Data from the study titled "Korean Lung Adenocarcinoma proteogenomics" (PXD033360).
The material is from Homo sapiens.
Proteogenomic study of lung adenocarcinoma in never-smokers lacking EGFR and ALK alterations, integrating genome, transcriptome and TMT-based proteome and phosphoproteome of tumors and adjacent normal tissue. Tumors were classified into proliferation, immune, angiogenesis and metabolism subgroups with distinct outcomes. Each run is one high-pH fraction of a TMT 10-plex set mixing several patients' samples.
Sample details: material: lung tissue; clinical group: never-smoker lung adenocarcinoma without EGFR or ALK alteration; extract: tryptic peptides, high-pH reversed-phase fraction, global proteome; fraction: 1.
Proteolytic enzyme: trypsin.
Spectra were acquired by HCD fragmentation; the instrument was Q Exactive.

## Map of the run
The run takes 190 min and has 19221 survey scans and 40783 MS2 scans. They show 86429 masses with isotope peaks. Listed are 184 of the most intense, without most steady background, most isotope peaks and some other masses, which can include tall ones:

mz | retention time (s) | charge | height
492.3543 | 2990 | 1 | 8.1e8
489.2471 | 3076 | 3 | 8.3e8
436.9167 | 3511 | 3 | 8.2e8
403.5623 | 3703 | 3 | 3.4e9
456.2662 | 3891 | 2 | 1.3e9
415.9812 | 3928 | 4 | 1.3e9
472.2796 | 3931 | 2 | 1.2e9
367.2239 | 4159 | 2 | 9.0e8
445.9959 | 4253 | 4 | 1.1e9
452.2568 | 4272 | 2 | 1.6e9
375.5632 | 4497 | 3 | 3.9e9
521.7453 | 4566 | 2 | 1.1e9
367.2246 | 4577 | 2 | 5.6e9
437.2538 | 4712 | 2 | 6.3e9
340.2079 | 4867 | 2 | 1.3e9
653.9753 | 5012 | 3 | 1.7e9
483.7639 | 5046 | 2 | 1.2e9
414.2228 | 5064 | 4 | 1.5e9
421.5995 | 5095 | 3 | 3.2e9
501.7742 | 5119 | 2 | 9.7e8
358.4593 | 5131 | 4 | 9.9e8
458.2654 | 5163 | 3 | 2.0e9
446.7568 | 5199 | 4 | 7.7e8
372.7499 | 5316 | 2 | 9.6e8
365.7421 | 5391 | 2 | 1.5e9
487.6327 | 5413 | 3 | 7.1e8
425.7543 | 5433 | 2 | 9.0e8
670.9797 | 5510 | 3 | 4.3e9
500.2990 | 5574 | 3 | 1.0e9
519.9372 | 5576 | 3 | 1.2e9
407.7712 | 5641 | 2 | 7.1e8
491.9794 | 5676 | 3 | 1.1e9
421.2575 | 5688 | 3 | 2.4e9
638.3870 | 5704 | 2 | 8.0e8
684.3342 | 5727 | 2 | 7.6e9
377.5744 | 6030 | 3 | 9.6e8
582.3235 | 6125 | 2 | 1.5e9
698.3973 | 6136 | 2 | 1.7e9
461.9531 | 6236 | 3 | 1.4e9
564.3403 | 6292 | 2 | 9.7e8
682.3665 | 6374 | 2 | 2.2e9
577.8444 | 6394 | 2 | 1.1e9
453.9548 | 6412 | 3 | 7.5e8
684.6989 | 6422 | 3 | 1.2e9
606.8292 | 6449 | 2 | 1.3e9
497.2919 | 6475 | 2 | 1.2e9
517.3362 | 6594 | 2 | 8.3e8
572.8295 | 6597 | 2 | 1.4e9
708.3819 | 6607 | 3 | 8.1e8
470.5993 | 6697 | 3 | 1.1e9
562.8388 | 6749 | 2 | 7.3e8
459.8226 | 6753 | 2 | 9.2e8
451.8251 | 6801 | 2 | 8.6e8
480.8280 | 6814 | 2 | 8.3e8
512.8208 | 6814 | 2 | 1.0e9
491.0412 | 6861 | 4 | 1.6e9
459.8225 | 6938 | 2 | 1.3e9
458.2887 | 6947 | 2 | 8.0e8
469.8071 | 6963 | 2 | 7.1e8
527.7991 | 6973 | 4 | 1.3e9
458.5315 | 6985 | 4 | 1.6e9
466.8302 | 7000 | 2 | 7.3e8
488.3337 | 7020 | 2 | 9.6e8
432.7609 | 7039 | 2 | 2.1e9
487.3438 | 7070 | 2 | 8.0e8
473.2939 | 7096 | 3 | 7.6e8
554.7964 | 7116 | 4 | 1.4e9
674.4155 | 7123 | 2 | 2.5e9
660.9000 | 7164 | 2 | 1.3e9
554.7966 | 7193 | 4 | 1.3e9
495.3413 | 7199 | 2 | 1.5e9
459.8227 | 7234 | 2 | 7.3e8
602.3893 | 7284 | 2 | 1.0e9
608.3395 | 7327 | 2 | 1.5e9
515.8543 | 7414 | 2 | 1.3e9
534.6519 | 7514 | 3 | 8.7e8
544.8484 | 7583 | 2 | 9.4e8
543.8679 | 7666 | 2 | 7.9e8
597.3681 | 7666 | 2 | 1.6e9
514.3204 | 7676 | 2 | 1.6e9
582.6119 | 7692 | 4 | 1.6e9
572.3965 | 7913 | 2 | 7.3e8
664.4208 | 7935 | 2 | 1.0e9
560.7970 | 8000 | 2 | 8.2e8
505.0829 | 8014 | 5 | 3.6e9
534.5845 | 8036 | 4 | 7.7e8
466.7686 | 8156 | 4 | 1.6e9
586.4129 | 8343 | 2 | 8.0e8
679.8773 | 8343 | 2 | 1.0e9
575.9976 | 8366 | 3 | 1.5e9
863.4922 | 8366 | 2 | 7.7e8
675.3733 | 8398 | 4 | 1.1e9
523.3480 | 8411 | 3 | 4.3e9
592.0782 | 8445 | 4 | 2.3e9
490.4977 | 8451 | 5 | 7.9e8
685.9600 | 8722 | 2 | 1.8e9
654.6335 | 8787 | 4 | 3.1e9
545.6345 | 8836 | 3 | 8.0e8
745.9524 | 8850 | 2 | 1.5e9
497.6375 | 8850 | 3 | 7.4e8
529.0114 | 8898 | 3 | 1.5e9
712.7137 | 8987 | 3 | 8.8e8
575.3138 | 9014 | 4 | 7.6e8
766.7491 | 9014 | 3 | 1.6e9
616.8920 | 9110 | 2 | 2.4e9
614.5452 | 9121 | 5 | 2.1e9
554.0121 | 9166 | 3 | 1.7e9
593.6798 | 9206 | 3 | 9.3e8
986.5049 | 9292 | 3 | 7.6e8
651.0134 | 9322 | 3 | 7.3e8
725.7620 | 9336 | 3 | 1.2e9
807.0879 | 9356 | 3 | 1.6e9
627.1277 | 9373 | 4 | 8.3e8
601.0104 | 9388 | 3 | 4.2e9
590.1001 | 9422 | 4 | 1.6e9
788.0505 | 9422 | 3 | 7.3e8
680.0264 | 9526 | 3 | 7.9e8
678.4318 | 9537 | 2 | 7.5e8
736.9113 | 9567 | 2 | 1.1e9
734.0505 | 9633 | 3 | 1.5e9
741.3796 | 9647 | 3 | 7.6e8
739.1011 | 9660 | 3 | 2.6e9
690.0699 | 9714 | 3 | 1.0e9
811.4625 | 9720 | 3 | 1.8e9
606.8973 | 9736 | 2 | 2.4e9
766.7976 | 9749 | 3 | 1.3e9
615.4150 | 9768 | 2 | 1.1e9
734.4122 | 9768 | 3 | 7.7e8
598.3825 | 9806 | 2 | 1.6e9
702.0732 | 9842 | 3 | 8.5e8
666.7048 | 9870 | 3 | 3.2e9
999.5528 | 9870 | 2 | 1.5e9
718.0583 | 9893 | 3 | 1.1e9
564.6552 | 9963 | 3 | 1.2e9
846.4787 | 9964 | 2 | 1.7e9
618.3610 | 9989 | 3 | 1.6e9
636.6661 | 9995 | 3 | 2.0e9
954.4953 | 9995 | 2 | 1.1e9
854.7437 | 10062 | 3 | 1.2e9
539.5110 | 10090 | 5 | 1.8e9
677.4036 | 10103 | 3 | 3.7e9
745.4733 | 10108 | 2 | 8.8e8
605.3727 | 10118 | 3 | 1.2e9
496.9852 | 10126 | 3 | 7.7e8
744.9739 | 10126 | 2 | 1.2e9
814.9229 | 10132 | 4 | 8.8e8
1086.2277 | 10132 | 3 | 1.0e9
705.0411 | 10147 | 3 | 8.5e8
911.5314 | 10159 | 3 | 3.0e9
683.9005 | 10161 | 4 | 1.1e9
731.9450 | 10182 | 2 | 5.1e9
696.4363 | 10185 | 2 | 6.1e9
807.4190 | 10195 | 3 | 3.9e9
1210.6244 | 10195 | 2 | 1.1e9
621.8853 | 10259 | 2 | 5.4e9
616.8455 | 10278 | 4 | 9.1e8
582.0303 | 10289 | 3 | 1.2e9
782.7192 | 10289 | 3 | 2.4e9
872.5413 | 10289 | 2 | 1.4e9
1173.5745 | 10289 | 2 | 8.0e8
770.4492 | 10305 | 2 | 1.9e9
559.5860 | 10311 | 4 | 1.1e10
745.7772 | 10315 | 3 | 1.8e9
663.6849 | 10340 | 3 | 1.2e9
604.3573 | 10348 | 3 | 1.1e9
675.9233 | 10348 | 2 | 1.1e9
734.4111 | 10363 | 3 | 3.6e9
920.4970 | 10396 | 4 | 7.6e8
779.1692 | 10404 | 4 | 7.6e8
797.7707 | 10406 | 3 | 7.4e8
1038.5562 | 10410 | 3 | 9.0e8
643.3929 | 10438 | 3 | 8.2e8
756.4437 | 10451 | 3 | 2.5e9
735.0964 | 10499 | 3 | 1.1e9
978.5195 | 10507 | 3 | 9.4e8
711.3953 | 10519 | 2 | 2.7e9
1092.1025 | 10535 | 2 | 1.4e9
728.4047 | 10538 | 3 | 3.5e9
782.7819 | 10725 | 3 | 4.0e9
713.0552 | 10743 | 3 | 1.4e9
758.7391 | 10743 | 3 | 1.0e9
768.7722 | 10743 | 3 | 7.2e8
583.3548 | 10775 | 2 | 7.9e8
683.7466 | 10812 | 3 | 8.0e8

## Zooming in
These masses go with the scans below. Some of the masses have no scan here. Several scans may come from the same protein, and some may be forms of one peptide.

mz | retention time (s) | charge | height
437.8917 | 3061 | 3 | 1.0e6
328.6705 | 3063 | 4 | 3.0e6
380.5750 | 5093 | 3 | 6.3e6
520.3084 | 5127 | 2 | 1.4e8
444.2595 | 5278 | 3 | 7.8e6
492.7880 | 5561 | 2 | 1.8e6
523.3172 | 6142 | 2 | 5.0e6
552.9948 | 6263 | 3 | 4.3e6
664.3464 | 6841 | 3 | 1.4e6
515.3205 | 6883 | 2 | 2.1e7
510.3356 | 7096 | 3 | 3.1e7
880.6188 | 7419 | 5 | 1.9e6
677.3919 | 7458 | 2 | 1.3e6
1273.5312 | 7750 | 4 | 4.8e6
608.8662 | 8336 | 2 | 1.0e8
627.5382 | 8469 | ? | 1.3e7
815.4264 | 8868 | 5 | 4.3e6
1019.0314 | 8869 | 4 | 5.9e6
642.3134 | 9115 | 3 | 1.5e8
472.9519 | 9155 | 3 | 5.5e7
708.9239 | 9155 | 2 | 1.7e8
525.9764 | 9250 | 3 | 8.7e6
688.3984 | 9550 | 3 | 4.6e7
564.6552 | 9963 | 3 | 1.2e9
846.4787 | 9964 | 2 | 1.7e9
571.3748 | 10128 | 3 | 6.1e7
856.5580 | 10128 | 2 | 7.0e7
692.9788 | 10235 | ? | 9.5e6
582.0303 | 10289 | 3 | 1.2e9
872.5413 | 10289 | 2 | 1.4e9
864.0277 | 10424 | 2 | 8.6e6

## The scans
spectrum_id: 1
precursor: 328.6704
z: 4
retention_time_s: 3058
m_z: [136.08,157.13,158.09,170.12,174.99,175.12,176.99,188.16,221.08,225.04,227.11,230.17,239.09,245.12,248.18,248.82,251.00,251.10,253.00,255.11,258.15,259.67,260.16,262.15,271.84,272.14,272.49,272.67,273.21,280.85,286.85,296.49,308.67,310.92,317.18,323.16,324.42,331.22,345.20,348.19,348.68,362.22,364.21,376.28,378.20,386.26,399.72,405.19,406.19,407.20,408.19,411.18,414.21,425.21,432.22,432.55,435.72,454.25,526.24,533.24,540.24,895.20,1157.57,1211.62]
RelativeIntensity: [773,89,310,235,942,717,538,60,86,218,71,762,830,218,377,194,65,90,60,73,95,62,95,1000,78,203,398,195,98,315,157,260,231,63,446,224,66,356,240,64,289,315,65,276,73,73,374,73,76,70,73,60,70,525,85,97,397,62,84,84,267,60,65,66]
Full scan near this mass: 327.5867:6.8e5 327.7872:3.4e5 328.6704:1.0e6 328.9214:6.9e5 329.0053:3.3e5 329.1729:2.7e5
Call: [+229.1629]-DRDRDYSR
Estimated probability: 99%
Other candidates: none in contention
Protein: Ubiquitin-associated protein 2-like (UBAP2L, Q14157)
Fragment annotation: y2 262.15 | imm Y 136.08 | intact tag 230.17 | y1 175.12 | y3 425.21 | b5-NH3++ 435.72 | y1-NH3 158.09 | y5++ 348.68 | y4 540.24 | b5+++ 296.49 | b1 345.20 | b3++ 308.67 | y7+++ 323.16 | y2-NH3 245.12 | b4+++ 258.15 | y6++ 406.19 | b4-NH3++ 378.20 | y3-NH3 408.19 | y3-H2O 407.20

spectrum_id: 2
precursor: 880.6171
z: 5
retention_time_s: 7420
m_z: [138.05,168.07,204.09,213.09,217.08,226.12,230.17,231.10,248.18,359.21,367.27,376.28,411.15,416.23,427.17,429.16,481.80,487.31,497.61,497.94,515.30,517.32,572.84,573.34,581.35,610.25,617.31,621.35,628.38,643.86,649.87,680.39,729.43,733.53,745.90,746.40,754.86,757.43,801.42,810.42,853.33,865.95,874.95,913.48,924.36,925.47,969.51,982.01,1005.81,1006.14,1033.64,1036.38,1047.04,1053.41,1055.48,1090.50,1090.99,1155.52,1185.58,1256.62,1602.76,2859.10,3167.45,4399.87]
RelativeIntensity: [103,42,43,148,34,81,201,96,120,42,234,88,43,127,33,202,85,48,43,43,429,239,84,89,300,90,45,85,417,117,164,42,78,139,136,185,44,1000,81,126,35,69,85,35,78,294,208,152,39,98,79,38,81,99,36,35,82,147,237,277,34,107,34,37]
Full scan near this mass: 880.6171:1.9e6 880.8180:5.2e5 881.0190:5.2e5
Call: [+229.1629]-EGVIEPDTDAPQEMGDENAEITEEM[+15.9949]M[+15.9949]DQANDK[+229.1629]K[+229.1629]
Estimated probability: 35%
Other candidates: [+229.1629]-EGVIEPDTDAPQEM[+15.9949]GDENAEITEEMM[+15.9949]DQANDK[+229.1629]K[+229.1629] (prob. 30%); [+229.1629]-EGVIEPDTDAPQEM[+15.9949]GDENAEITEEM[+15.9949]MDQANDK[+229.1629]K[+229.1629] (prob. 25%)
Protein: Hsc70-interacting protein (ST13, P50502)
Fragment annotation under the best match: b5 757.43 | b3 515.30 | b4 628.38 | y6++ 581.35 | b10 1256.62 | y5++ 517.32 | b9 1185.58 | y2++ 367.27 | b7 969.51 | internal-PDTD 429.16 | intact tag 230.17 | internal-PD 213.09 | y2 733.53 | b2 416.23 | internal-TE 231.10 | y6-NH3++ isotope 573.34 | y1 376.28 | y4++ 481.80 | y6-NH3++ 572.84 | internal-PQ 226.12 | y5 1033.64 | a5 729.43 | a3 487.31 | b1 359.21 | internal-DT 217.08

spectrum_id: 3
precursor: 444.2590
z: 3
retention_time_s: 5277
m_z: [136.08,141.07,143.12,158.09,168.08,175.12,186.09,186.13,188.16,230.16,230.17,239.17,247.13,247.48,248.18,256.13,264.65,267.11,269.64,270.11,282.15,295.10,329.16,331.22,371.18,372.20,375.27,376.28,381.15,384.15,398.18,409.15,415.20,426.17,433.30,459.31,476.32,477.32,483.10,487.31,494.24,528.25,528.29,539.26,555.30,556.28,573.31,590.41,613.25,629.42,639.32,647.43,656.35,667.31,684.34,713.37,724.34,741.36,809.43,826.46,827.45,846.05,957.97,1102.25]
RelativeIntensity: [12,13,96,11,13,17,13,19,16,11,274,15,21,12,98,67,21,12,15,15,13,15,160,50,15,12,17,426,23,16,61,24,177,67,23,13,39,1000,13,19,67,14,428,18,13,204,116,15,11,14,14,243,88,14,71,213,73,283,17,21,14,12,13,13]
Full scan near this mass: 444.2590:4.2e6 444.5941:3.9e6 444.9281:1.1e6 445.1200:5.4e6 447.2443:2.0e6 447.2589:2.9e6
Call: [+229.1629]-MHGEGLTK[+229.1629]
Estimated probability: 85%
Other candidates: none in contention
Protein: Alpha-N-acetylneuraminate alpha-2,8-sialyltransferase ST8SIA3 (ST8SIA3, O43173)
Fragment annotation: y2 477.32 | y1 376.28 | b5 741.36 | intact tag 230.17 | y4 647.43 | a5 713.37 | b4 684.34 | internal-HGEG 381.15 | y2++ 239.17 | b5++ 371.18 | y3 590.41 | y4-H2O 629.42 | b3 555.30 | y2-H2O 459.31 | y2-H2O++ 230.16

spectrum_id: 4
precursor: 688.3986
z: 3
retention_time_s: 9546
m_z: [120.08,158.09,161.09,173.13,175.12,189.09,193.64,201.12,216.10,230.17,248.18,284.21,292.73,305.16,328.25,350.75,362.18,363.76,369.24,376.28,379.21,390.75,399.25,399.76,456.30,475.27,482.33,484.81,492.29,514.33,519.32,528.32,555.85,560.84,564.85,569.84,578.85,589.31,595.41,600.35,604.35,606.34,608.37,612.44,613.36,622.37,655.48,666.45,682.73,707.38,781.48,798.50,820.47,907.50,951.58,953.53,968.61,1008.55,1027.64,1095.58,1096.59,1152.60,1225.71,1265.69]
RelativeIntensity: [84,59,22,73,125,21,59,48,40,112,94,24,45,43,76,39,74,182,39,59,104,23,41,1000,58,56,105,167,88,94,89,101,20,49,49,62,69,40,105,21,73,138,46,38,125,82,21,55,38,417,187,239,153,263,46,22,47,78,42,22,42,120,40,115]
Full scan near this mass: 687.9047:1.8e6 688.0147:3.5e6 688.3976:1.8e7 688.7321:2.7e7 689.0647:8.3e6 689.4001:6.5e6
Call: [+229.1629]-RLIADLGSTSITNLGFR
Estimated probability: 99%
Other candidates: none in contention
Protein: Protein FAM3C (FAM3C, Q92520)
Fragment annotation: b5++ 399.76 | y6 707.38 | y8 907.50 | b5 798.50 | b5-NH3 781.48 | b7++ 484.81 | y7 820.47 | y5 606.34 | b10-H2O++ 613.36 | y1 175.12 | y11 1152.60 | y12 1265.69 | intact tag 230.17 | b2-NH3 482.33 | b3-NH3 595.41 | y3 379.21 | b8++ 528.32 | b8-H2O++ 519.32 | y4 492.29 | imm F 120.08 | b10++ 622.37 | y9 1008.55 | y3-NH3 362.18 | internal-SI-CO 173.13 | b9++ 578.85 | b9-H2O++ 569.84 | y1-NH3 158.09 | b1++ 193.64 | b6++ 456.30 | y4-NH3 475.27 | b4-NH3 666.45 | internal-SI 201.12 | b7 968.61 | b7-NH3 951.58 | y2-NH3 305.16 | internal-TN 216.10 | b10-H2O 1225.71 | y5-NH3 589.31 | b3 612.44 | p-NH3+++ 682.73 | b5-H2O++ 390.75 | y10 1095.58 | internal-ST-CO 161.09 | internal-ST 189.09

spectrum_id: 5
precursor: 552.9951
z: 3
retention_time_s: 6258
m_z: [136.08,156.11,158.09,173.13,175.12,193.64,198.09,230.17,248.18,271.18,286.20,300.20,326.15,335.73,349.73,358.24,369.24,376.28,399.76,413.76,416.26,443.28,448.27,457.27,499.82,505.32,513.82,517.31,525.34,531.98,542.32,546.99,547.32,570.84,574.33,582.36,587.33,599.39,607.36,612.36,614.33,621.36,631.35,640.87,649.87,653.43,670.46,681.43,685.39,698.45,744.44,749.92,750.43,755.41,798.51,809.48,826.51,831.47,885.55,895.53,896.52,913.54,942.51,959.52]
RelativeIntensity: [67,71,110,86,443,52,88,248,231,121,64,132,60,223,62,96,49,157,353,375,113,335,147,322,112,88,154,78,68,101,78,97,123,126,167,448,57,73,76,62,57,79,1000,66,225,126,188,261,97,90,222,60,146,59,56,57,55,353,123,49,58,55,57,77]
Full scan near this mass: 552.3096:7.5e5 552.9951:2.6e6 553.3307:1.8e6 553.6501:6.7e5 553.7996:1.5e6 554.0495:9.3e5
Call: [+229.1629]-RVGGVQSLGGTGALR
Estimated probability: 99%
Other candidates: none in contention
Protein: Aspartate aminotransferase, cytoplasmic (GOT1, P17174)
Fragment annotation: y7 631.35 | b4-NH3 582.36 | y1 175.12 | b6++ 413.76 | y9 831.47 | b7++ 457.27 | b5-NH3 681.43 | intact tag 230.17 | b12++ 649.87 | y8 744.44 | a5 670.46 | y6 574.33 | b8++ 513.82 | b7-H2O++ 448.27 | b4++ 300.20 | b10++ 570.84 | a7 885.55 | p-NH3+++ 547.32 | y2-NH3 271.18 | y4 416.26 | y1-NH3 158.09 | b13++ 685.39 | p-H2O+++ 546.99 | b5 698.45 | b11++ 621.36 | b9++ 542.32 | y5 517.31 | y10 959.52 | b4 599.39 | b3-NH3 525.34 | b12-H2O++ 640.87 | b5++ 349.73 | b11-H2O++ 612.36 | b7-NH3 896.52 | y7-NH3 614.33 | b6-NH3 809.48 | y10-NH3 942.51 | a6 798.51 | b6 826.51 | b7 913.54 | b1++ 193.64 | b7-H2O 895.53

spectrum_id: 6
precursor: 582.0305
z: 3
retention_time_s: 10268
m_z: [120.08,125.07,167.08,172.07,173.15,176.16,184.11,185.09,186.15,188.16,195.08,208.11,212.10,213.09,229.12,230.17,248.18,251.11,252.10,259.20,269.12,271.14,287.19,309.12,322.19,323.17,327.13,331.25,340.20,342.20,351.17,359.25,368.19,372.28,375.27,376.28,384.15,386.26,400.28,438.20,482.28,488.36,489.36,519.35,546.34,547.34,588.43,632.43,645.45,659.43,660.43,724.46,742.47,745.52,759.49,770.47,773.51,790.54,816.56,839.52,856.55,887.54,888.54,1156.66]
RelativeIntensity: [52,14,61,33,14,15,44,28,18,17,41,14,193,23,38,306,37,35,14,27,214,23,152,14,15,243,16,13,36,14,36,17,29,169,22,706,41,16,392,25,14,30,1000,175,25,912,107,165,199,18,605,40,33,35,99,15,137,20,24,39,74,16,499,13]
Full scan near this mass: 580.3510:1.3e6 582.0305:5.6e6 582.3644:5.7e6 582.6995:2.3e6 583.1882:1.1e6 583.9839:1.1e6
Call: [+229.1629]-GLFIIDPNGVIK[+229.1629]
Estimated probability: 99%
Other candidates: none in contention
Protein: Thioredoxin-dependent peroxide reductase, mitochondrial (PRDX3, P30048)
Fragment annotation: y2 489.36 | b3 547.34 | y1 376.28 | b4 660.43 | b6 888.54 | b2 400.28 | intact tag 230.17 | internal-PNG 269.12 | y4 645.45 | internal-PN 212.10 | a3 519.35 | a2 372.28 | a4 632.43 | b1 287.19 | b5 773.51 | y3 588.43 | y5 759.49 | y6 856.55 | imm F 120.08 | internal-PN-CO 184.11 | internal-DPNG 384.15 | y6-NH3 839.52 | internal-ID 229.12 | a5 745.52 | y5-NH3 742.47 | internal-NG 172.07 | internal-PNGV 368.19 | internal-DP-CO 185.09 | a1 259.20 | internal-NGV 271.14 | internal-DP 213.09 | y1-NH3 359.25 | internal-DPN 327.13 | internal-IID 342.20 | b9 1156.66

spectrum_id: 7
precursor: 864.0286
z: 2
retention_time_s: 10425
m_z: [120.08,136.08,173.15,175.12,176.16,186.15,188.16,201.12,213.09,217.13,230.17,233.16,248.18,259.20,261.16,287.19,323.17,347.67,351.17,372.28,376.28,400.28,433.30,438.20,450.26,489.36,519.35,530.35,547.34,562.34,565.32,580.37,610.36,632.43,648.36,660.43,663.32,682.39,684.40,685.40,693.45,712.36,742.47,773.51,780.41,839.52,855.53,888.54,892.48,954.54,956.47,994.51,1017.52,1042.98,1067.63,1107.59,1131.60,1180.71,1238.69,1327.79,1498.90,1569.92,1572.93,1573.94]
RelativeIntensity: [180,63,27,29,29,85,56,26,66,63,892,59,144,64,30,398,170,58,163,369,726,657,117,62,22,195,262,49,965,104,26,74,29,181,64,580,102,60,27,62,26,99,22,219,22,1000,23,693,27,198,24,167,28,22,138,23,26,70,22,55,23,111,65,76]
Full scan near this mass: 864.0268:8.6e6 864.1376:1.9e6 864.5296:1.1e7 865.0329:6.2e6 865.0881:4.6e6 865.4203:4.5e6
Relative to scan 6, the neutral mass is about 17.03 Da lighter. Recurring here: that scan's b1, b2, b3, b4, b5, b6, y1 and y2. Moved by the same mass: scan 6's y5 to 742.47, y6 to 839.52.
Call: [+229.1629]-GLFIIDPN[-17.0265]GVIK[+229.1629]
Estimated probability: 70%
Other candidates: none in contention
Protein: Thioredoxin-dependent peroxide reductase, mitochondrial (PRDX3, P30048), if the peptide is right
Fragment annotation: y6 839.52 | b3 547.34 | intact tag 230.17 | y1 376.28 | b6 888.54 | b2 400.28 | b4 660.43 | b1 287.19 | a2 372.28 | a3 519.35 | b5 773.51 | y7 954.54 | y2 489.36 | a4 632.43 | imm F 120.08 | internal-PN[-17.0265]GV 351.17 | y8 1067.63 | y9 1180.71 | internal-DP 213.09 | a1 259.20 | internal-LF-CO 233.16 | y10 1327.79 | internal-LF 261.16 | y5 742.47 | b10 1238.69

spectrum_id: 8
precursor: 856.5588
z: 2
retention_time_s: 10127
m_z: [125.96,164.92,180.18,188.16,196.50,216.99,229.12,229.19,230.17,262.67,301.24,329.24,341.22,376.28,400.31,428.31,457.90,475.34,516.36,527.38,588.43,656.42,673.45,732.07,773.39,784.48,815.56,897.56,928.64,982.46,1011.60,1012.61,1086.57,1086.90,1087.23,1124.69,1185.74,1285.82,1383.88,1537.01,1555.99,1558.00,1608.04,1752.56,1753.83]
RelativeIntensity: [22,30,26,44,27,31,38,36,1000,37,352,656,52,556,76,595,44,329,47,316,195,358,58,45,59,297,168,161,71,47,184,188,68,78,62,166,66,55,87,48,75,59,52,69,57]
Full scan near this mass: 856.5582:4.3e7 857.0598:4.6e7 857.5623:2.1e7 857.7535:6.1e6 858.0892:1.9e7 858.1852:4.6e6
Call: [+229.1629]-VVVEQLNLLVK[+229.1629]
Estimated probability: 99%
Other candidates: none in contention
Protein: Mannose-6-phosphate isomerase (MPI, P34949)
Fragment annotation: intact tag 230.17 | b1 329.24 | b2 428.31 | y1 376.28 | b4 656.42 | a1 301.24 | y2 475.34 | b3 527.38 | b5 784.48 | y3 588.43 | b7 isotope 1012.61 | b7 1011.60 | y5 815.56 | b8 1124.69 | b6 897.56 | y10 1383.88 | a2 400.31 | y6 928.64 | y8 1185.74 | internal-LNL 341.22 | internal-VE 229.12

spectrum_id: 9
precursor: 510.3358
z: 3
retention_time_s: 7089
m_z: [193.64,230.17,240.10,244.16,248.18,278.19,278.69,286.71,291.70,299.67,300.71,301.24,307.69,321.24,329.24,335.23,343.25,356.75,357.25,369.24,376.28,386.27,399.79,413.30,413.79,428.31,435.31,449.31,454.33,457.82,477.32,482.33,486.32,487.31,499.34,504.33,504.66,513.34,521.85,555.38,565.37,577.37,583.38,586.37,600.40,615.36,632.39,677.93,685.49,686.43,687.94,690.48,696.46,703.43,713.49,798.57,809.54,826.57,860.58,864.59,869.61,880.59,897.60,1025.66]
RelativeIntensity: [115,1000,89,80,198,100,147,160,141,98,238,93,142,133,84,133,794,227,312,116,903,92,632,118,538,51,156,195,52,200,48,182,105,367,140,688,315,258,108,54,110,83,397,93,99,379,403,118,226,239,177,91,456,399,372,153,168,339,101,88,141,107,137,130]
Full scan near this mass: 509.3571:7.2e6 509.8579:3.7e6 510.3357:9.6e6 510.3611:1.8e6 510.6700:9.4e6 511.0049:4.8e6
Call: [+229.1629]-RLTLLAQQK[+229.1629]
Estimated probability: 99%
Other candidates: none in contention
Protein: Long-chain-fatty-acid--CoA ligase 4 (ACSL4, O60488)
Fragment annotation: intact tag 230.17 | y1 376.28 | y2 504.33 | b5++ 413.79 | b4-NH3 696.46 | y3 632.39 | y4 703.43 | b3-NH3 583.38 | y3-NH3 615.36 | b4 713.49 | y2-NH3 487.31 | b5 826.57 | p-NH3+++ 504.66 | b4++ 357.25 | b7++ 513.34 | b3++ 300.71 | a4 685.49 | b6++ 449.31 | b2-NH3 482.33 | b5-NH3 809.54 | a5 798.57 | b3-H2O++ 291.70 | a6 869.61 | b6 897.60 | b7 1025.66 | b1++ 193.64 | b6-NH3 880.59 | y2-H2O 486.32 | b3 600.40 | b1 386.27 | b8++ 577.37 | y2-NH3++ 244.16

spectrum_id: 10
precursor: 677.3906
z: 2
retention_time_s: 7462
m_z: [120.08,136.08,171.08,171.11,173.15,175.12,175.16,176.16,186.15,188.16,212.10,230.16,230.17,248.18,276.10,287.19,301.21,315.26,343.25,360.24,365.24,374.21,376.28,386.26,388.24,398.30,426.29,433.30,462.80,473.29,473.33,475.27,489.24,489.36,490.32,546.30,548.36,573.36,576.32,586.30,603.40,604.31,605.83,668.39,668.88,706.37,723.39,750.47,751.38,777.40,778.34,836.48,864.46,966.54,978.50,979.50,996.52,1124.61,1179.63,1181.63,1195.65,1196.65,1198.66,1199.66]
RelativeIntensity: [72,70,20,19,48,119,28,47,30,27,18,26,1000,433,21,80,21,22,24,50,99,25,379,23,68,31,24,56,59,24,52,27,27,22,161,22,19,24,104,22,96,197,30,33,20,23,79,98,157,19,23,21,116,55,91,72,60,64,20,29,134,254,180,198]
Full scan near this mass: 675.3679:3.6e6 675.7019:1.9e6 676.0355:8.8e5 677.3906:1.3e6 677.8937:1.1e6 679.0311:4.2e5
Call: [+229.1629]-GTSEFLNK[+229.1629]
Estimated probability: 99%
Other candidates: none in contention
Protein: Endoplasmin (HSP90B1, P14625)
Fragment annotation: intact tag 230.17 | y1 376.28 | b4 604.31 | y2 490.32 | b5 751.38 | b6 864.46 | a4 576.32 | y4 750.47 | y3 603.40 | b7 978.50 | b1 287.19 | a5 723.39 | imm F 120.08 | b2 388.24 | y6 966.54 | a2 360.24 | p-H2O++ 668.39 | b3 475.27 | y2-NH3 473.29 | b4-H2O 586.30 | a6 836.48 | p-NH3++ 668.88

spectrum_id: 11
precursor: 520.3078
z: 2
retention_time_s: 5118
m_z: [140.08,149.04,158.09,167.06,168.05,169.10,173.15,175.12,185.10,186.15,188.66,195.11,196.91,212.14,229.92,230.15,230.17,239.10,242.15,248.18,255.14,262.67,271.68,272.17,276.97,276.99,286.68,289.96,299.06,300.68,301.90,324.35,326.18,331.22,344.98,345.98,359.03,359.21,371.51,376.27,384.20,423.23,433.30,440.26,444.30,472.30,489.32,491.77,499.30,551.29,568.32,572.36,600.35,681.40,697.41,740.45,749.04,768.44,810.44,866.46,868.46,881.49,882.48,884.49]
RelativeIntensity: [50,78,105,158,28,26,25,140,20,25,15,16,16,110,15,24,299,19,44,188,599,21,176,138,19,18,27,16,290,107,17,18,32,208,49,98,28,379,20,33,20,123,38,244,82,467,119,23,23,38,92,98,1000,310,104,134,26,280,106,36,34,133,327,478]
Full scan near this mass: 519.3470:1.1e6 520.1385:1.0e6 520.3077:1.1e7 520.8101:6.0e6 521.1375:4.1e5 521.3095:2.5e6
Call: [+229.1629]-EIQPAPR
Estimated probability: 99%
Other candidates: none in contention
Protein: Collagen alpha-1(VIII) chain (COL8A1, P27658)
Fragment annotation: b3 600.35 | y2-NH3 255.14 | b2 472.30 | b1 359.21 | y6 681.40 | intact tag 230.17 | b5 768.44 | y4 440.26 | a1 331.22 | y1 175.12 | y2 272.17 | a5 740.45 | y4-NH3 423.23 | y1-NH3 158.09 | b4 697.41 | a3 572.36 | y5 568.32 | a2 444.30 | internal-IQ 242.15 | y5-NH3 551.29 | y3-NH3 326.18 | internal-PA 169.10

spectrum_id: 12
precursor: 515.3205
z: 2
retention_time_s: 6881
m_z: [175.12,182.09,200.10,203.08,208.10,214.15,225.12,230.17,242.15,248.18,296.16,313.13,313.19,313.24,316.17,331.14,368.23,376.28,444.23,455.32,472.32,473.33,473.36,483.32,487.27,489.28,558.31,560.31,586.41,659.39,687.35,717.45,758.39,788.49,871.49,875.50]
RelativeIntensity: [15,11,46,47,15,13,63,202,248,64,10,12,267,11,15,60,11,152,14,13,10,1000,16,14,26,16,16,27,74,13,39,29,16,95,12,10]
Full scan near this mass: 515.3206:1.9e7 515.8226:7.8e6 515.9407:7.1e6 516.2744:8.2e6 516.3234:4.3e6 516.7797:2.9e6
Call: IQAMIPK[+229.1629]
Estimated probability: 99%
Other candidates: none in contention
Protein: Pulmonary surfactant-associated protein B (SFTPB, P07988)
Fragment annotation: y2 473.33 | b3 313.19 | b2 242.15 | intact tag 230.17 | y1 376.28 | y5 788.49 | y3 586.41 | b2-NH3 225.12 | internal-QAM 331.14 | internal-AM 203.08 | internal-QA 200.10 | y4 717.45 | internal-AMI 316.17 | b4 444.23 | y2-H2O 455.32 | a2 214.15 | b3-NH3 296.16

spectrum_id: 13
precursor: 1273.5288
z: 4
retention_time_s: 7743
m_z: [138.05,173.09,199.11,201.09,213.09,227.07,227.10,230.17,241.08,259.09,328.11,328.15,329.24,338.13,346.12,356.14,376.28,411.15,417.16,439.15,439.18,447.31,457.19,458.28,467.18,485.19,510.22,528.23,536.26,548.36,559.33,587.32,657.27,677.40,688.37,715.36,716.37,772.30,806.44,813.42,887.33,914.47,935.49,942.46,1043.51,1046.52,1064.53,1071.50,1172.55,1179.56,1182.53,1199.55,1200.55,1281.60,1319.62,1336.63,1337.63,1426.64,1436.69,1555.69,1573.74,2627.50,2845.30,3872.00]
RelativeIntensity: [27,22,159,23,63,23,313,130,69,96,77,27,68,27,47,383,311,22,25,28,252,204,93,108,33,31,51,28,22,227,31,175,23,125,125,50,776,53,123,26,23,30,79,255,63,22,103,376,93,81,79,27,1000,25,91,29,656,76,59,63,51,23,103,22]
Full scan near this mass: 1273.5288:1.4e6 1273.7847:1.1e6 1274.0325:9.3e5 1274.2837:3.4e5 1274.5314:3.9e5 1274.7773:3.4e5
Call: [+229.1629]-VEEEPEEEPEETAEDTTEDTEQDEDEEM[+15.9949]DVGTDEEEETAK[+229.1629]
Estimated probability: 99%
Other candidates: none in contention
Protein: Endoplasmin (HSP90B1, P14625)
Fragment annotation: b8 1200.55 | b4 716.37 | y10 1337.63 | internal-EEP 356.14 | b7 1071.50 | internal-EP 227.10 | y1 376.28 | b6 942.46 | y3 548.36 | y2 447.31 | b3 587.32 | internal-EP-CO 199.11 | intact tag 230.17 | y4 677.40 | a4 688.37 | y5 806.44 | b2 458.28 | y7 1064.53 | internal-EE 259.09 | internal-PEET 457.19 | a8 1172.55 | y10-H2O 1319.62 | y8 1179.56 | b8-H2O 1182.53 | y6 935.49 | internal-EDT-H2O 328.11 | b10 1426.64 | internal-EE-H2O 241.08 | b1 329.24 | b11 1555.69 | a7 1043.51 | y11 1436.69 | internal-EDT 346.12 | a3 559.33 | internal-EEEP 485.19 | a6 914.47 | internal-PEETA 528.23 | internal-EEP-H2O 338.13 | b5 813.42 | internal-TAED 417.16 | internal-AE 201.09 | internal-PEETAE 657.27 | internal-TA 173.09 | y7-H2O 1046.52

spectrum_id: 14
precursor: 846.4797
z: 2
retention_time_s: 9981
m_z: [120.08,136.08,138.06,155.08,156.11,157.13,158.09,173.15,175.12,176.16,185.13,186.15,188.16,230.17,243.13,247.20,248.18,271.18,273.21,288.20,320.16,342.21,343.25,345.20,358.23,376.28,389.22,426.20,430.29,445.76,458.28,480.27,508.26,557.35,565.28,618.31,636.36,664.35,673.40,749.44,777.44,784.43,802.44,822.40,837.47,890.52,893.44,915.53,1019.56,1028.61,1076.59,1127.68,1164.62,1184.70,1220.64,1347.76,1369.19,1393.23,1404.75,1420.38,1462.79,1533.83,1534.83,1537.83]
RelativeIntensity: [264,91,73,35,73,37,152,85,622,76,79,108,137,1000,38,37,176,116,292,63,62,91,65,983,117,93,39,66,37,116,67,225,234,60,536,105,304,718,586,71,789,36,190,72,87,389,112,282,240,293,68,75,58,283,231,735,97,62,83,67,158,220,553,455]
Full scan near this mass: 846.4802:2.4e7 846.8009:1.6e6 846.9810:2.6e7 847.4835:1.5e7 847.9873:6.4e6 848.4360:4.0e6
Call: [+229.1629]-DYGVLLEGSGLALR
Estimated probability: 99%
Other candidates: none in contention
Protein: Thioredoxin-dependent peroxide reductase, mitochondrial (PRDX3, P30048)
Fragment annotation: intact tag 230.17 | b1 345.20 | b5 777.44 | y13 1347.76 | b4 664.35 | y1 175.12 | y7 673.40 | b3 565.28 | b6 890.52 | a4 636.36 | y10 1028.61 | y12 1184.70 | y9 915.53 | b7 1019.56 | b2 508.26 | b10 1220.64 | a2 480.27 | y8 802.44 | y1-NH3 158.09 | y2-NH3 271.18 | imm Y 136.08 | y3-NH3 342.21 | p-H2O++ 837.47 | b12 1404.75 | internal-LA 185.13 | y11 1127.68 | a5 749.44 | b8 1076.59 | y2 288.20 | internal-YGV 320.16 | internal-LE 243.13 | internal-LA-CO 157.13 | y8-H2O 784.43

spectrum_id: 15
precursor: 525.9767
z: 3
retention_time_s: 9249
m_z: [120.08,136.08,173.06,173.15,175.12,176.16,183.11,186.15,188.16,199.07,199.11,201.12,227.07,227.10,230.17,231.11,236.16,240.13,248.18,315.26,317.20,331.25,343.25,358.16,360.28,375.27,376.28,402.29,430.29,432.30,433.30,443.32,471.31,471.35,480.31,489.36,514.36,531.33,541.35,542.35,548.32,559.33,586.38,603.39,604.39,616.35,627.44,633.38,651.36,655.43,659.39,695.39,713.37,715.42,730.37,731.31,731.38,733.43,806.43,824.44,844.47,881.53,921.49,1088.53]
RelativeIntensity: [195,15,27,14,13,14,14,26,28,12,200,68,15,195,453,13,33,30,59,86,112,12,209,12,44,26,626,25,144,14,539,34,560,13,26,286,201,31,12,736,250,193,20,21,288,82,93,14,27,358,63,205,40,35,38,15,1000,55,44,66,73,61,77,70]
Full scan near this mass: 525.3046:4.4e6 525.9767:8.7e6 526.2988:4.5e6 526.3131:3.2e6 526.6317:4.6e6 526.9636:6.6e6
Call: [+229.1629]-IQALPEFDGK[+229.1629]
Estimated probability: 99%
Other candidates: none in contention
Protein: Endoplasmin (HSP90B1, P14625) (or a close relative)
Fragment annotation: b3 542.35 | y1 376.28 | b2 471.31 | y2 433.30 | intact tag 230.17 | b4 655.43 | y3 548.32 | b1 343.25 | y4 695.39 | a3 514.36 | internal-PE-CO 199.11 | internal-PE 227.10 | imm F 120.08 | a4 627.44 | a1 315.26 | y6 921.49 | y5 824.44 | b6 881.53 | y5-H2O 806.43 | a2 443.32 | internal-DG 173.06

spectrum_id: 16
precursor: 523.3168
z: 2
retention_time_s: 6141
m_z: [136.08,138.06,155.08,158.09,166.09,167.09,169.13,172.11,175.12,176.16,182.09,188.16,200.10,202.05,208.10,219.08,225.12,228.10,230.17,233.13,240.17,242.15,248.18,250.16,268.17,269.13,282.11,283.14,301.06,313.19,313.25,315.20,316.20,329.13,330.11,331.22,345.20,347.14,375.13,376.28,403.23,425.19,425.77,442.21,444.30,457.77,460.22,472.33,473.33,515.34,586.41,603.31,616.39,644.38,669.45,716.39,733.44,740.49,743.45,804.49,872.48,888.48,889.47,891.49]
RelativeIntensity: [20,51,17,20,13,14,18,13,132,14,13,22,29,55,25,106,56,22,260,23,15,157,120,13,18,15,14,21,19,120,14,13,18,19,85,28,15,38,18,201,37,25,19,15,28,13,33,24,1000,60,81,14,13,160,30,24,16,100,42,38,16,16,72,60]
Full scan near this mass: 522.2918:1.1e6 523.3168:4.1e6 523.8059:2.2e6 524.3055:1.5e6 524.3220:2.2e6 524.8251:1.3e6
Compared with scan 12, the neutral mass is about 15.99 Da heavier. The peaks in common include scan 12's b2, b3, y1, y2 and y3. Moved by the same mass: that scan's b4 to 460.22, y4 to 733.44, y5 to 804.49.
Call: IQAM[+15.9949]IPK[+229.1629]
Estimated probability: 99%
Other candidates: none in contention
Protein: Pulmonary surfactant-associated protein B (SFTPB, P07988)
Fragment annotation: y2 473.33 | intact tag 230.17 | y1 376.28 | b2 242.15 | b3 313.19 | internal-AM[+15.9949] 219.08 | y5-CH4SO 740.49 | y3 586.41 | b2-NH3 225.12 | internal-QAM[+15.9949] 347.14 | y5 804.49 | b4 460.22 | y4-CH4SO 669.45 | internal-QA 200.10 | y4 733.44 | b4-H2O 442.21 | internal-QA-CO 172.11

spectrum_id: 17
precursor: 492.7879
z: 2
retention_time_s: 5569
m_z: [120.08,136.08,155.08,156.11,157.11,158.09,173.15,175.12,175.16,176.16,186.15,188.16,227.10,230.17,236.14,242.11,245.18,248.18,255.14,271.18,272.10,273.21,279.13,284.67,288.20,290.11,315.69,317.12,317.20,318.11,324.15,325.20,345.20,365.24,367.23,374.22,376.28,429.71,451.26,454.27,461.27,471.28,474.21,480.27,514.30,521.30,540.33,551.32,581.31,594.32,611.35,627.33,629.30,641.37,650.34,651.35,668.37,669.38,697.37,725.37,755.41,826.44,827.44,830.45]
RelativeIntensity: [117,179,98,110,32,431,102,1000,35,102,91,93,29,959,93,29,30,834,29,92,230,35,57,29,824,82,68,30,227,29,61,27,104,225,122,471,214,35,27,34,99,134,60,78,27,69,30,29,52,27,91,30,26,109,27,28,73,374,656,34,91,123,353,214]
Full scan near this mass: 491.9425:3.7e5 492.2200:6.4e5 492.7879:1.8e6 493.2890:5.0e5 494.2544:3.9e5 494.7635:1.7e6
Call: [+229.1629]-SGPPELR
Estimated probability: 95%
Other candidates: none in contention
Protein: Chromosome alignment-maintaining phosphoprotein 1 (CHAMP1, Q96JM3)
Fragment annotation: y1 175.12 | intact tag 230.17 | y2 288.20 | b5 697.37 | b2 374.22 | y1-NH3 158.09 | a5 669.38 | b1 317.20 | b3 471.28 | y2-NH3 271.18 | y5 611.35 | y6 668.37 | internal-PPE 324.15 | y1-H2O 157.11 | y6-NH3 651.35 | y4 514.30 | y5-NH3 594.32

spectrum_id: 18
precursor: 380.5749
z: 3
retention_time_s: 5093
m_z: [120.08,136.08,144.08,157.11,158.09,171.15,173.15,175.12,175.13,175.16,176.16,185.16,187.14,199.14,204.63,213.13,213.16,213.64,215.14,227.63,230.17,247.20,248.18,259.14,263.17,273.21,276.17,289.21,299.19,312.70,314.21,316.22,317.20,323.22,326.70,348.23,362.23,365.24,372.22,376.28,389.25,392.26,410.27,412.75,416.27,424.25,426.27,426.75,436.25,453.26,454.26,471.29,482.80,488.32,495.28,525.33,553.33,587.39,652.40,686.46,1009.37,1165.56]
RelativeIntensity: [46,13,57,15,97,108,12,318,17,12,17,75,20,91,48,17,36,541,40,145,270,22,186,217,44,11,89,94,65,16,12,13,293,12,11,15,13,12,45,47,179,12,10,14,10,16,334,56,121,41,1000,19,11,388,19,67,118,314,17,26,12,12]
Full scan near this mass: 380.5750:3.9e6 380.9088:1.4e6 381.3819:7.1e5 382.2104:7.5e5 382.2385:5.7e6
Call: [+229.1629]-SHVVVITR
Estimated probability: 99%
Other candidates: none in contention
Protein: Inactive tyrosine-protein kinase PEAK1 (PEAK1, Q9H792)
Fragment annotation: b2 454.26 | y4 488.32 | a2 426.27 | y1 175.12 | y5 587.39 | b1 317.20 | intact tag 230.17 | y2-NH3 259.14 | y3 389.25 | b2++ 227.63 | b2-H2O 436.25 | b3 553.33 | internal-VV-CO 171.15 | y1-NH3 158.09 | a1 289.21 | internal-VV 199.14 | y2 276.17 | internal-VI-CO 185.16 | a3 525.33 | y3-NH3 372.22 | internal-IT 215.14 | internal-VI 213.16 | y6 686.46 | internal-IT-CO 187.14 | y4-NH3 471.29 | b4 652.40 | y1-H2O 157.11 | internal-VIT 314.21 | b4++ 326.70

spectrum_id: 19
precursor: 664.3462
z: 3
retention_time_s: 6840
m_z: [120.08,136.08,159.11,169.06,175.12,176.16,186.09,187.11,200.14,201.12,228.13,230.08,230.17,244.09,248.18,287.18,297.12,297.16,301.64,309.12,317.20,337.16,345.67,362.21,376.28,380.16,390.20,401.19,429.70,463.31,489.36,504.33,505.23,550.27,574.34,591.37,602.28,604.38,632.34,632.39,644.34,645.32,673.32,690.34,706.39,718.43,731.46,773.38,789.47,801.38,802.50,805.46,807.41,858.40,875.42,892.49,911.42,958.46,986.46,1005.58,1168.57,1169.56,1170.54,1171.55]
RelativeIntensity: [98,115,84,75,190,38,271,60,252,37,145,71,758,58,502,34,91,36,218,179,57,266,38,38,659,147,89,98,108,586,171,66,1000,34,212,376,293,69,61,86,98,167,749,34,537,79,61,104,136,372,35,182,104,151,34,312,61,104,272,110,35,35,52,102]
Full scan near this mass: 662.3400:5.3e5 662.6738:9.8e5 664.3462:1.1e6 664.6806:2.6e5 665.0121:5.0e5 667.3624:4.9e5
Call: [+229.1629]-C[+57.0215]DPAQGQLSVDQSK[+229.1629]
Estimated probability: 99%
Other candidates: none in contention
Protein: Inactive tyrosine-protein kinase PEAK1 (PEAK1, Q9H792)
Fragment annotation: b2 505.23 | intact tag 230.17 | b4 673.32 | y1 376.28 | y2 463.31 | y4 706.39 | y3 591.37 | b5 801.38 | y6 892.49 | b3 602.28 | b7 986.46 | internal-QG 186.09 | y3-NH3 574.34 | y5 805.46 | a4 645.32 | b6 858.40 | y7 1005.58 | a5 773.38 | a7 958.46 | b1 390.20 | internal-SV-CO 159.11 | internal-SV 187.11 | internal-DQ 244.09 | a1 362.21 | internal-LS 201.12 | internal-PAQ 297.16 | b9-H2O 1168.57 | y3-H2O++ 287.18

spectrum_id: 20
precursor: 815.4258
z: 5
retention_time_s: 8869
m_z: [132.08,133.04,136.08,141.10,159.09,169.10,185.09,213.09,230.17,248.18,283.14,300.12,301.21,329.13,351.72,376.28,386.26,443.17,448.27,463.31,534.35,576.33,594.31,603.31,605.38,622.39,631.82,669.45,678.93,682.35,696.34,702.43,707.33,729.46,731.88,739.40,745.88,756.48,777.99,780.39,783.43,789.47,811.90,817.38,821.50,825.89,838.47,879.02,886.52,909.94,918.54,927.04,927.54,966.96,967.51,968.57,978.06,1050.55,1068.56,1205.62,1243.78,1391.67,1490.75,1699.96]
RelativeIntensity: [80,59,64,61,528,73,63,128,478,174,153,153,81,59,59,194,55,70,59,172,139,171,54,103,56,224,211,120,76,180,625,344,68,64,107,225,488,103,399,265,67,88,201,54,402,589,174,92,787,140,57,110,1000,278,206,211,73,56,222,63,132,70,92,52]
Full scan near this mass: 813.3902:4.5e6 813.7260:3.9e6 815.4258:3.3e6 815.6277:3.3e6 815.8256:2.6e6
Call: [+229.1629]-AFQYVETHGEVC[+57.0215]PANWTPDSPTIK[+229.1629]PSPAASK[+229.1629]
Estimated probability: 99%
Other candidates: none in contention
Protein: Thioredoxin-dependent peroxide reductase, mitochondrial (PRDX3, P30048)
Fragment annotation: y14++ 927.54 | y7 886.52 | b10++ 696.34 | b12++ 825.89 | imm W 159.09 | b11++ 745.88 | intact tag 230.17 | y12++ 821.50 | y11++ 777.99 | y5 702.43 | b15++ 966.96 | b4 739.40 | y8++ 622.39 | b7 1068.56 | b9++ 631.82 | b6 967.51 | y1 376.28 | b5 838.47 | y2 463.31 | b3 576.33 | internal-PAN 283.14 | internal-PDS 300.12 | b14++ 909.94 | y3 534.35 | y8 1243.78 | internal-PD 213.09 | internal-PTIK[+229.1629] 669.45 | b8++ 603.31 | b11 1490.75 | y13++ 879.02 | y6 789.47 | b1 301.21 | y9++ 678.93 | internal-PA 169.10 | y15++ 978.06 | b10 1391.67 | internal-C[+57.0215]PAN 443.17 | imm Y 136.08 | y10++ 729.46 | internal-SP 185.09 | b8 1205.62 | internal-PA-CO 141.10 | y5++ 351.72 | internal-C[+57.0215]PA 329.13 | b2 448.27 | imm C(cam) 133.04 | y14-H2O++ 918.54 | b7-H2O 1050.55 | y4 605.38 | b8-H2O++ 594.31 | b12-NH3++ 817.38

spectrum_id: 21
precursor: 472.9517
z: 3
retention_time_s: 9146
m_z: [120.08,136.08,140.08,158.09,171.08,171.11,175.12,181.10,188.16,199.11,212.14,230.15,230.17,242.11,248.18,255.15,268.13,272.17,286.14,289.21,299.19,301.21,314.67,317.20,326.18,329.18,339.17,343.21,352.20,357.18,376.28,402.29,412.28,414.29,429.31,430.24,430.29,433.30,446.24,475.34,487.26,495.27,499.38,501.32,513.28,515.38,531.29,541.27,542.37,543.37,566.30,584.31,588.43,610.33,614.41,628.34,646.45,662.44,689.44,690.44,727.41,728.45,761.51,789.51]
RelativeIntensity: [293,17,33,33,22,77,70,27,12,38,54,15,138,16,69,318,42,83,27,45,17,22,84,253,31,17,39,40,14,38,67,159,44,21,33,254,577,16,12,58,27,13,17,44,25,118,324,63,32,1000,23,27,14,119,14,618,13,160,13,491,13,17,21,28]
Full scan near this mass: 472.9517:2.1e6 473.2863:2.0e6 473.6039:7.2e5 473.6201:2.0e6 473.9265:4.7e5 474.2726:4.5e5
Call: [+229.1629]-SILFVPTSAPR
Estimated probability: 99%
Other candidates: none in contention
Protein: Endoplasmin (HSP90B1, P14625)
Fragment annotation: b3 543.37 | y6 628.34 | b2 430.29 | b4 690.44 | y5 531.29 | y2-NH3 255.15 | imm F 120.08 | y4 430.24 | b1 317.20 | a4 662.44 | a2 402.29 | intact tag 230.17 | y6-H2O 610.33 | a3 515.38 | y6++ 314.67 | y2 272.17 | internal-PT-CO 171.11 | y1 175.12 | a1 289.21 | b2-H2O 412.28 | internal-PTS-H2O 268.13 | y3 343.21 | internal-PT 199.11 | internal-PTSA 357.18 | y1-NH3 158.09 | y3-NH3 326.18 | b5 789.51 | internal-PT-H2O 181.10 | internal-PTS 286.14 | y5-H2O 513.28 | a5 761.51 | y7 727.41

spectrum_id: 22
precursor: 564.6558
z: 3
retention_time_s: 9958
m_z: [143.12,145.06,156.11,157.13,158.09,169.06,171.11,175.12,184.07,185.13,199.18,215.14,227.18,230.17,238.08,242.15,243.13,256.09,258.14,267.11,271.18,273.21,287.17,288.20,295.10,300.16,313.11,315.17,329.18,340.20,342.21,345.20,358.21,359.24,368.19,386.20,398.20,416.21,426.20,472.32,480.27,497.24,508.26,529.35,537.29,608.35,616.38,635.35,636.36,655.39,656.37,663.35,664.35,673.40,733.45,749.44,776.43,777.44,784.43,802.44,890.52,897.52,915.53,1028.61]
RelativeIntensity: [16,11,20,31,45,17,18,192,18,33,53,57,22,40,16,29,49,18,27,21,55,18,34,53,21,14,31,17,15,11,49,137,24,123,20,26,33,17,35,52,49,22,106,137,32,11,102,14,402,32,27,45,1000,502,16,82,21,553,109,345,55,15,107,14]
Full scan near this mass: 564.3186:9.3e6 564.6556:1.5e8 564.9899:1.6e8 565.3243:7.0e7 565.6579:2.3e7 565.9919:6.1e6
Same neutral mass as scan 14, at another charge and at about the same time. Shared peaks include that scan's b5, b6, y1, y2, y7, y8, y9 and y10.
Call: [+229.1629]-DYGVLLEGSGLALR
Estimated probability: 99%
Other candidates: none in contention
Protein: Thioredoxin-dependent peroxide reductase, mitochondrial (PRDX3, P30048)
Fragment annotation: b4 664.35 | b5 777.44 | y7 673.40 | a4 636.36 | y8 802.44 | y1 175.12 | y5 529.35 | b1 345.20 | y3 359.24 | y8-H2O 784.43 | y9 915.53 | b2 508.26 | y6 616.38 | a5 749.44 | internal-LE-CO 215.14 | y2-NH3 271.18 | b6 890.52 | y2 288.20 | internal-LL-CO 199.18 | y4 472.32 | y3-NH3 342.21 | internal-LE 243.13 | a2 480.27 | y1-NH3 158.09 | intact tag 230.17 | internal-LA 185.13 | y7-H2O 655.39 | a3 537.29 | internal-LA-CO 157.13 | internal-GLA 242.15 | internal-SGL 258.14 | y7-NH3 656.37 | internal-LL 227.18 | internal-GL 171.11 | internal-GSGL 315.17 | internal-GL-CO 143.12 | y9-H2O 897.52 | internal-SGLA 329.18 | y10 1028.61 | internal-LEG 300.16 | internal-GS 145.06

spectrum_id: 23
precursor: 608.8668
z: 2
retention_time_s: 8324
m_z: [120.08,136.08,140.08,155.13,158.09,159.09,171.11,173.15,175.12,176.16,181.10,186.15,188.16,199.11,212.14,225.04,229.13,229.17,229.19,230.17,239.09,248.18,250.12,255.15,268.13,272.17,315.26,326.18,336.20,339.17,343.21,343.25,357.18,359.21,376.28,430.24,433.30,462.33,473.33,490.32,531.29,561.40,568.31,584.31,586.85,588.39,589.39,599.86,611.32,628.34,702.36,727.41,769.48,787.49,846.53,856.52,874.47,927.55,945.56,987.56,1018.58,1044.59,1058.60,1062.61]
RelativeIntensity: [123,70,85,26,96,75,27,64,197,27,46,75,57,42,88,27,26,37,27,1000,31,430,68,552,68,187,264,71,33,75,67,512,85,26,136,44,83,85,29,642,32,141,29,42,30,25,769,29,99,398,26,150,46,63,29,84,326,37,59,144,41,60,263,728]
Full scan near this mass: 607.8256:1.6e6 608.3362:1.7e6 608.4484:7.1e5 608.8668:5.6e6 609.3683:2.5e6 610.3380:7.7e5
Compared with scan 21, the neutral mass is about 200.11 Da lighter. Shared peaks include that scan's y1, y2, y3, y4, y5, y6 and y7. Moved by the same mass: that scan's b3 to 343.25 (b1 here), b4 to 490.32 (b2 here), b5 to 589.39 (b3 here).
Call: [+229.1629]-LFVPTSAPR
Estimated probability: 99%
Other candidates: none in contention
Protein: Endoplasmin (HSP90B1, P14625)
Fragment annotation: intact tag 230.17 | b3 589.39 | b2 490.32 | y2-NH3 255.15 | b1 343.25 | y6 628.34 | y8 874.47 | a1 315.26 | y1 175.12 | y2 272.17 | y7 727.41 | a3 561.40 | imm F 120.08 | y6-NH3 611.32 | y1-NH3 158.09 | a2 462.33 | internal-PTSA 357.18 | b6-H2O 856.52 | y3-NH3 326.18 | y3 343.21 | b5 787.49 | b7 945.56 | internal-PT-H2O 181.10 | b5-H2O 769.48 | y4 430.24 | internal-PT 199.11 | b7-H2O 927.55 | y5 531.29 | p-H2O++ 599.86 | internal-PT-CO 171.11

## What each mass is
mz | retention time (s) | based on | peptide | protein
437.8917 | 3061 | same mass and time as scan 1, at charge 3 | [+229.1629]-DRDRDYSR | UBAP2L
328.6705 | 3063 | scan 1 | [+229.1629]-DRDRDYSR | UBAP2L
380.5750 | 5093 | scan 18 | [+229.1629]-SHVVVITR | PEAK1
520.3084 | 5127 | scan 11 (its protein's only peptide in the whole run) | [+229.1629]-EIQPAPR | COL8A1 (rests on one peptide)
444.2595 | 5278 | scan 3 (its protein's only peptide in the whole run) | [+229.1629]-MHGEGLTK[+229.1629] | ST8SIA3 (rests on one peptide)
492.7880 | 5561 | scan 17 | [+229.1629]-SGPPELR | CHAMP1
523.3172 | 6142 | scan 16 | IQAM[+15.9949]IPK[+229.1629] | SFTPB
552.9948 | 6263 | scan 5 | [+229.1629]-RVGGVQSLGGTGALR | GOT1
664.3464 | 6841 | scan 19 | [+229.1629]-C[+57.0215]DPAQGQLSVDQSK[+229.1629] | PEAK1
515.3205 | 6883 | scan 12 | IQAMIPK[+229.1629] | SFTPB
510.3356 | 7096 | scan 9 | [+229.1629]-RLTLLAQQK[+229.1629] | ACSL4
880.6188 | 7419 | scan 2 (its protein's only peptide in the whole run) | [+229.1629]-EGVIEPDTDAPQEMGDENAEITEEM[+15.9949]M[+15.9949]DQANDK[+229.1629]K[+229.1629] (site uncertain) | ST13 (rests on one peptide)
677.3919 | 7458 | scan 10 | [+229.1629]-GTSEFLNK[+229.1629] | HSP90B1
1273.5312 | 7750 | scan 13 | [+229.1629]-VEEEPEEEPEETAEDTTEDTEQDEDEEM[+15.9949]DVGTDEEEETAK[+229.1629] | HSP90B1
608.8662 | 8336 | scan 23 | [+229.1629]-LFVPTSAPR | HSP90B1
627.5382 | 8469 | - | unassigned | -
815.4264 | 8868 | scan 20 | [+229.1629]-AFQYVETHGEVC[+57.0215]PANWTPDSPTIK[+229.1629]PSPAASK[+229.1629] | PRDX3
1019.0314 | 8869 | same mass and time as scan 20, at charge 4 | [+229.1629]-AFQYVETHGEVC[+57.0215]PANWTPDSPTIK[+229.1629]PSPAASK[+229.1629] | PRDX3
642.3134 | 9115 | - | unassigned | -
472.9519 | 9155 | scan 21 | [+229.1629]-SILFVPTSAPR | HSP90B1
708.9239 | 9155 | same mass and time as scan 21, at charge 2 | [+229.1629]-SILFVPTSAPR | HSP90B1
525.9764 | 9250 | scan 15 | [+229.1629]-IQALPEFDGK[+229.1629] | HSP90B1 (or a close relative)
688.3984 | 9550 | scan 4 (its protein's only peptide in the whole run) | [+229.1629]-RLIADLGSTSITNLGFR | FAM3C (rests on one peptide)
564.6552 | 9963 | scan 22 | [+229.1629]-DYGVLLEGSGLALR | PRDX3
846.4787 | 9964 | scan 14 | [+229.1629]-DYGVLLEGSGLALR | PRDX3
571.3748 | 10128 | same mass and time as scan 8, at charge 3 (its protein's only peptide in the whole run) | [+229.1629]-VVVEQLNLLVK[+229.1629] | MPI (rests on one peptide)
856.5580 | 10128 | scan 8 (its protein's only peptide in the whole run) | [+229.1629]-VVVEQLNLLVK[+229.1629] | MPI (rests on one peptide)
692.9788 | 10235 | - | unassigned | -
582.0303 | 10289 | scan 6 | [+229.1629]-GLFIIDPNGVIK[+229.1629] | PRDX3
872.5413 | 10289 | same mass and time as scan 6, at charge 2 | [+229.1629]-GLFIIDPNGVIK[+229.1629] | PRDX3
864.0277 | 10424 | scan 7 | [+229.1629]-GLFIIDPN[-17.0265]GVIK[+229.1629] (uncertain) | PRDX3, if the peptide is right

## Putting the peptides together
- Scans 6, 14, 20 and 22: 3 peptides of Thioredoxin-dependent peroxide reductase, mitochondrial (PRDX3, P30048). These scans cover residues 171-196 and 218-248 of its 256 residues. Scan 7 may belong here too.
- Scans 10, 13, 15, 21 and 23: 5 peptides of Endoplasmin (HSP90B1, P14625). These scans cover residues 170-177, 385-395, 577-586 and 755-794 of its 803 residues. 1 of the peptides could also come from a close relative.
- Scans 18 and 19: 2 peptides of Inactive tyrosine-protein kinase PEAK1 (PEAK1, Q9H792). These scans cover residues 993-1006 and 1457-1464 of its 1746 residues.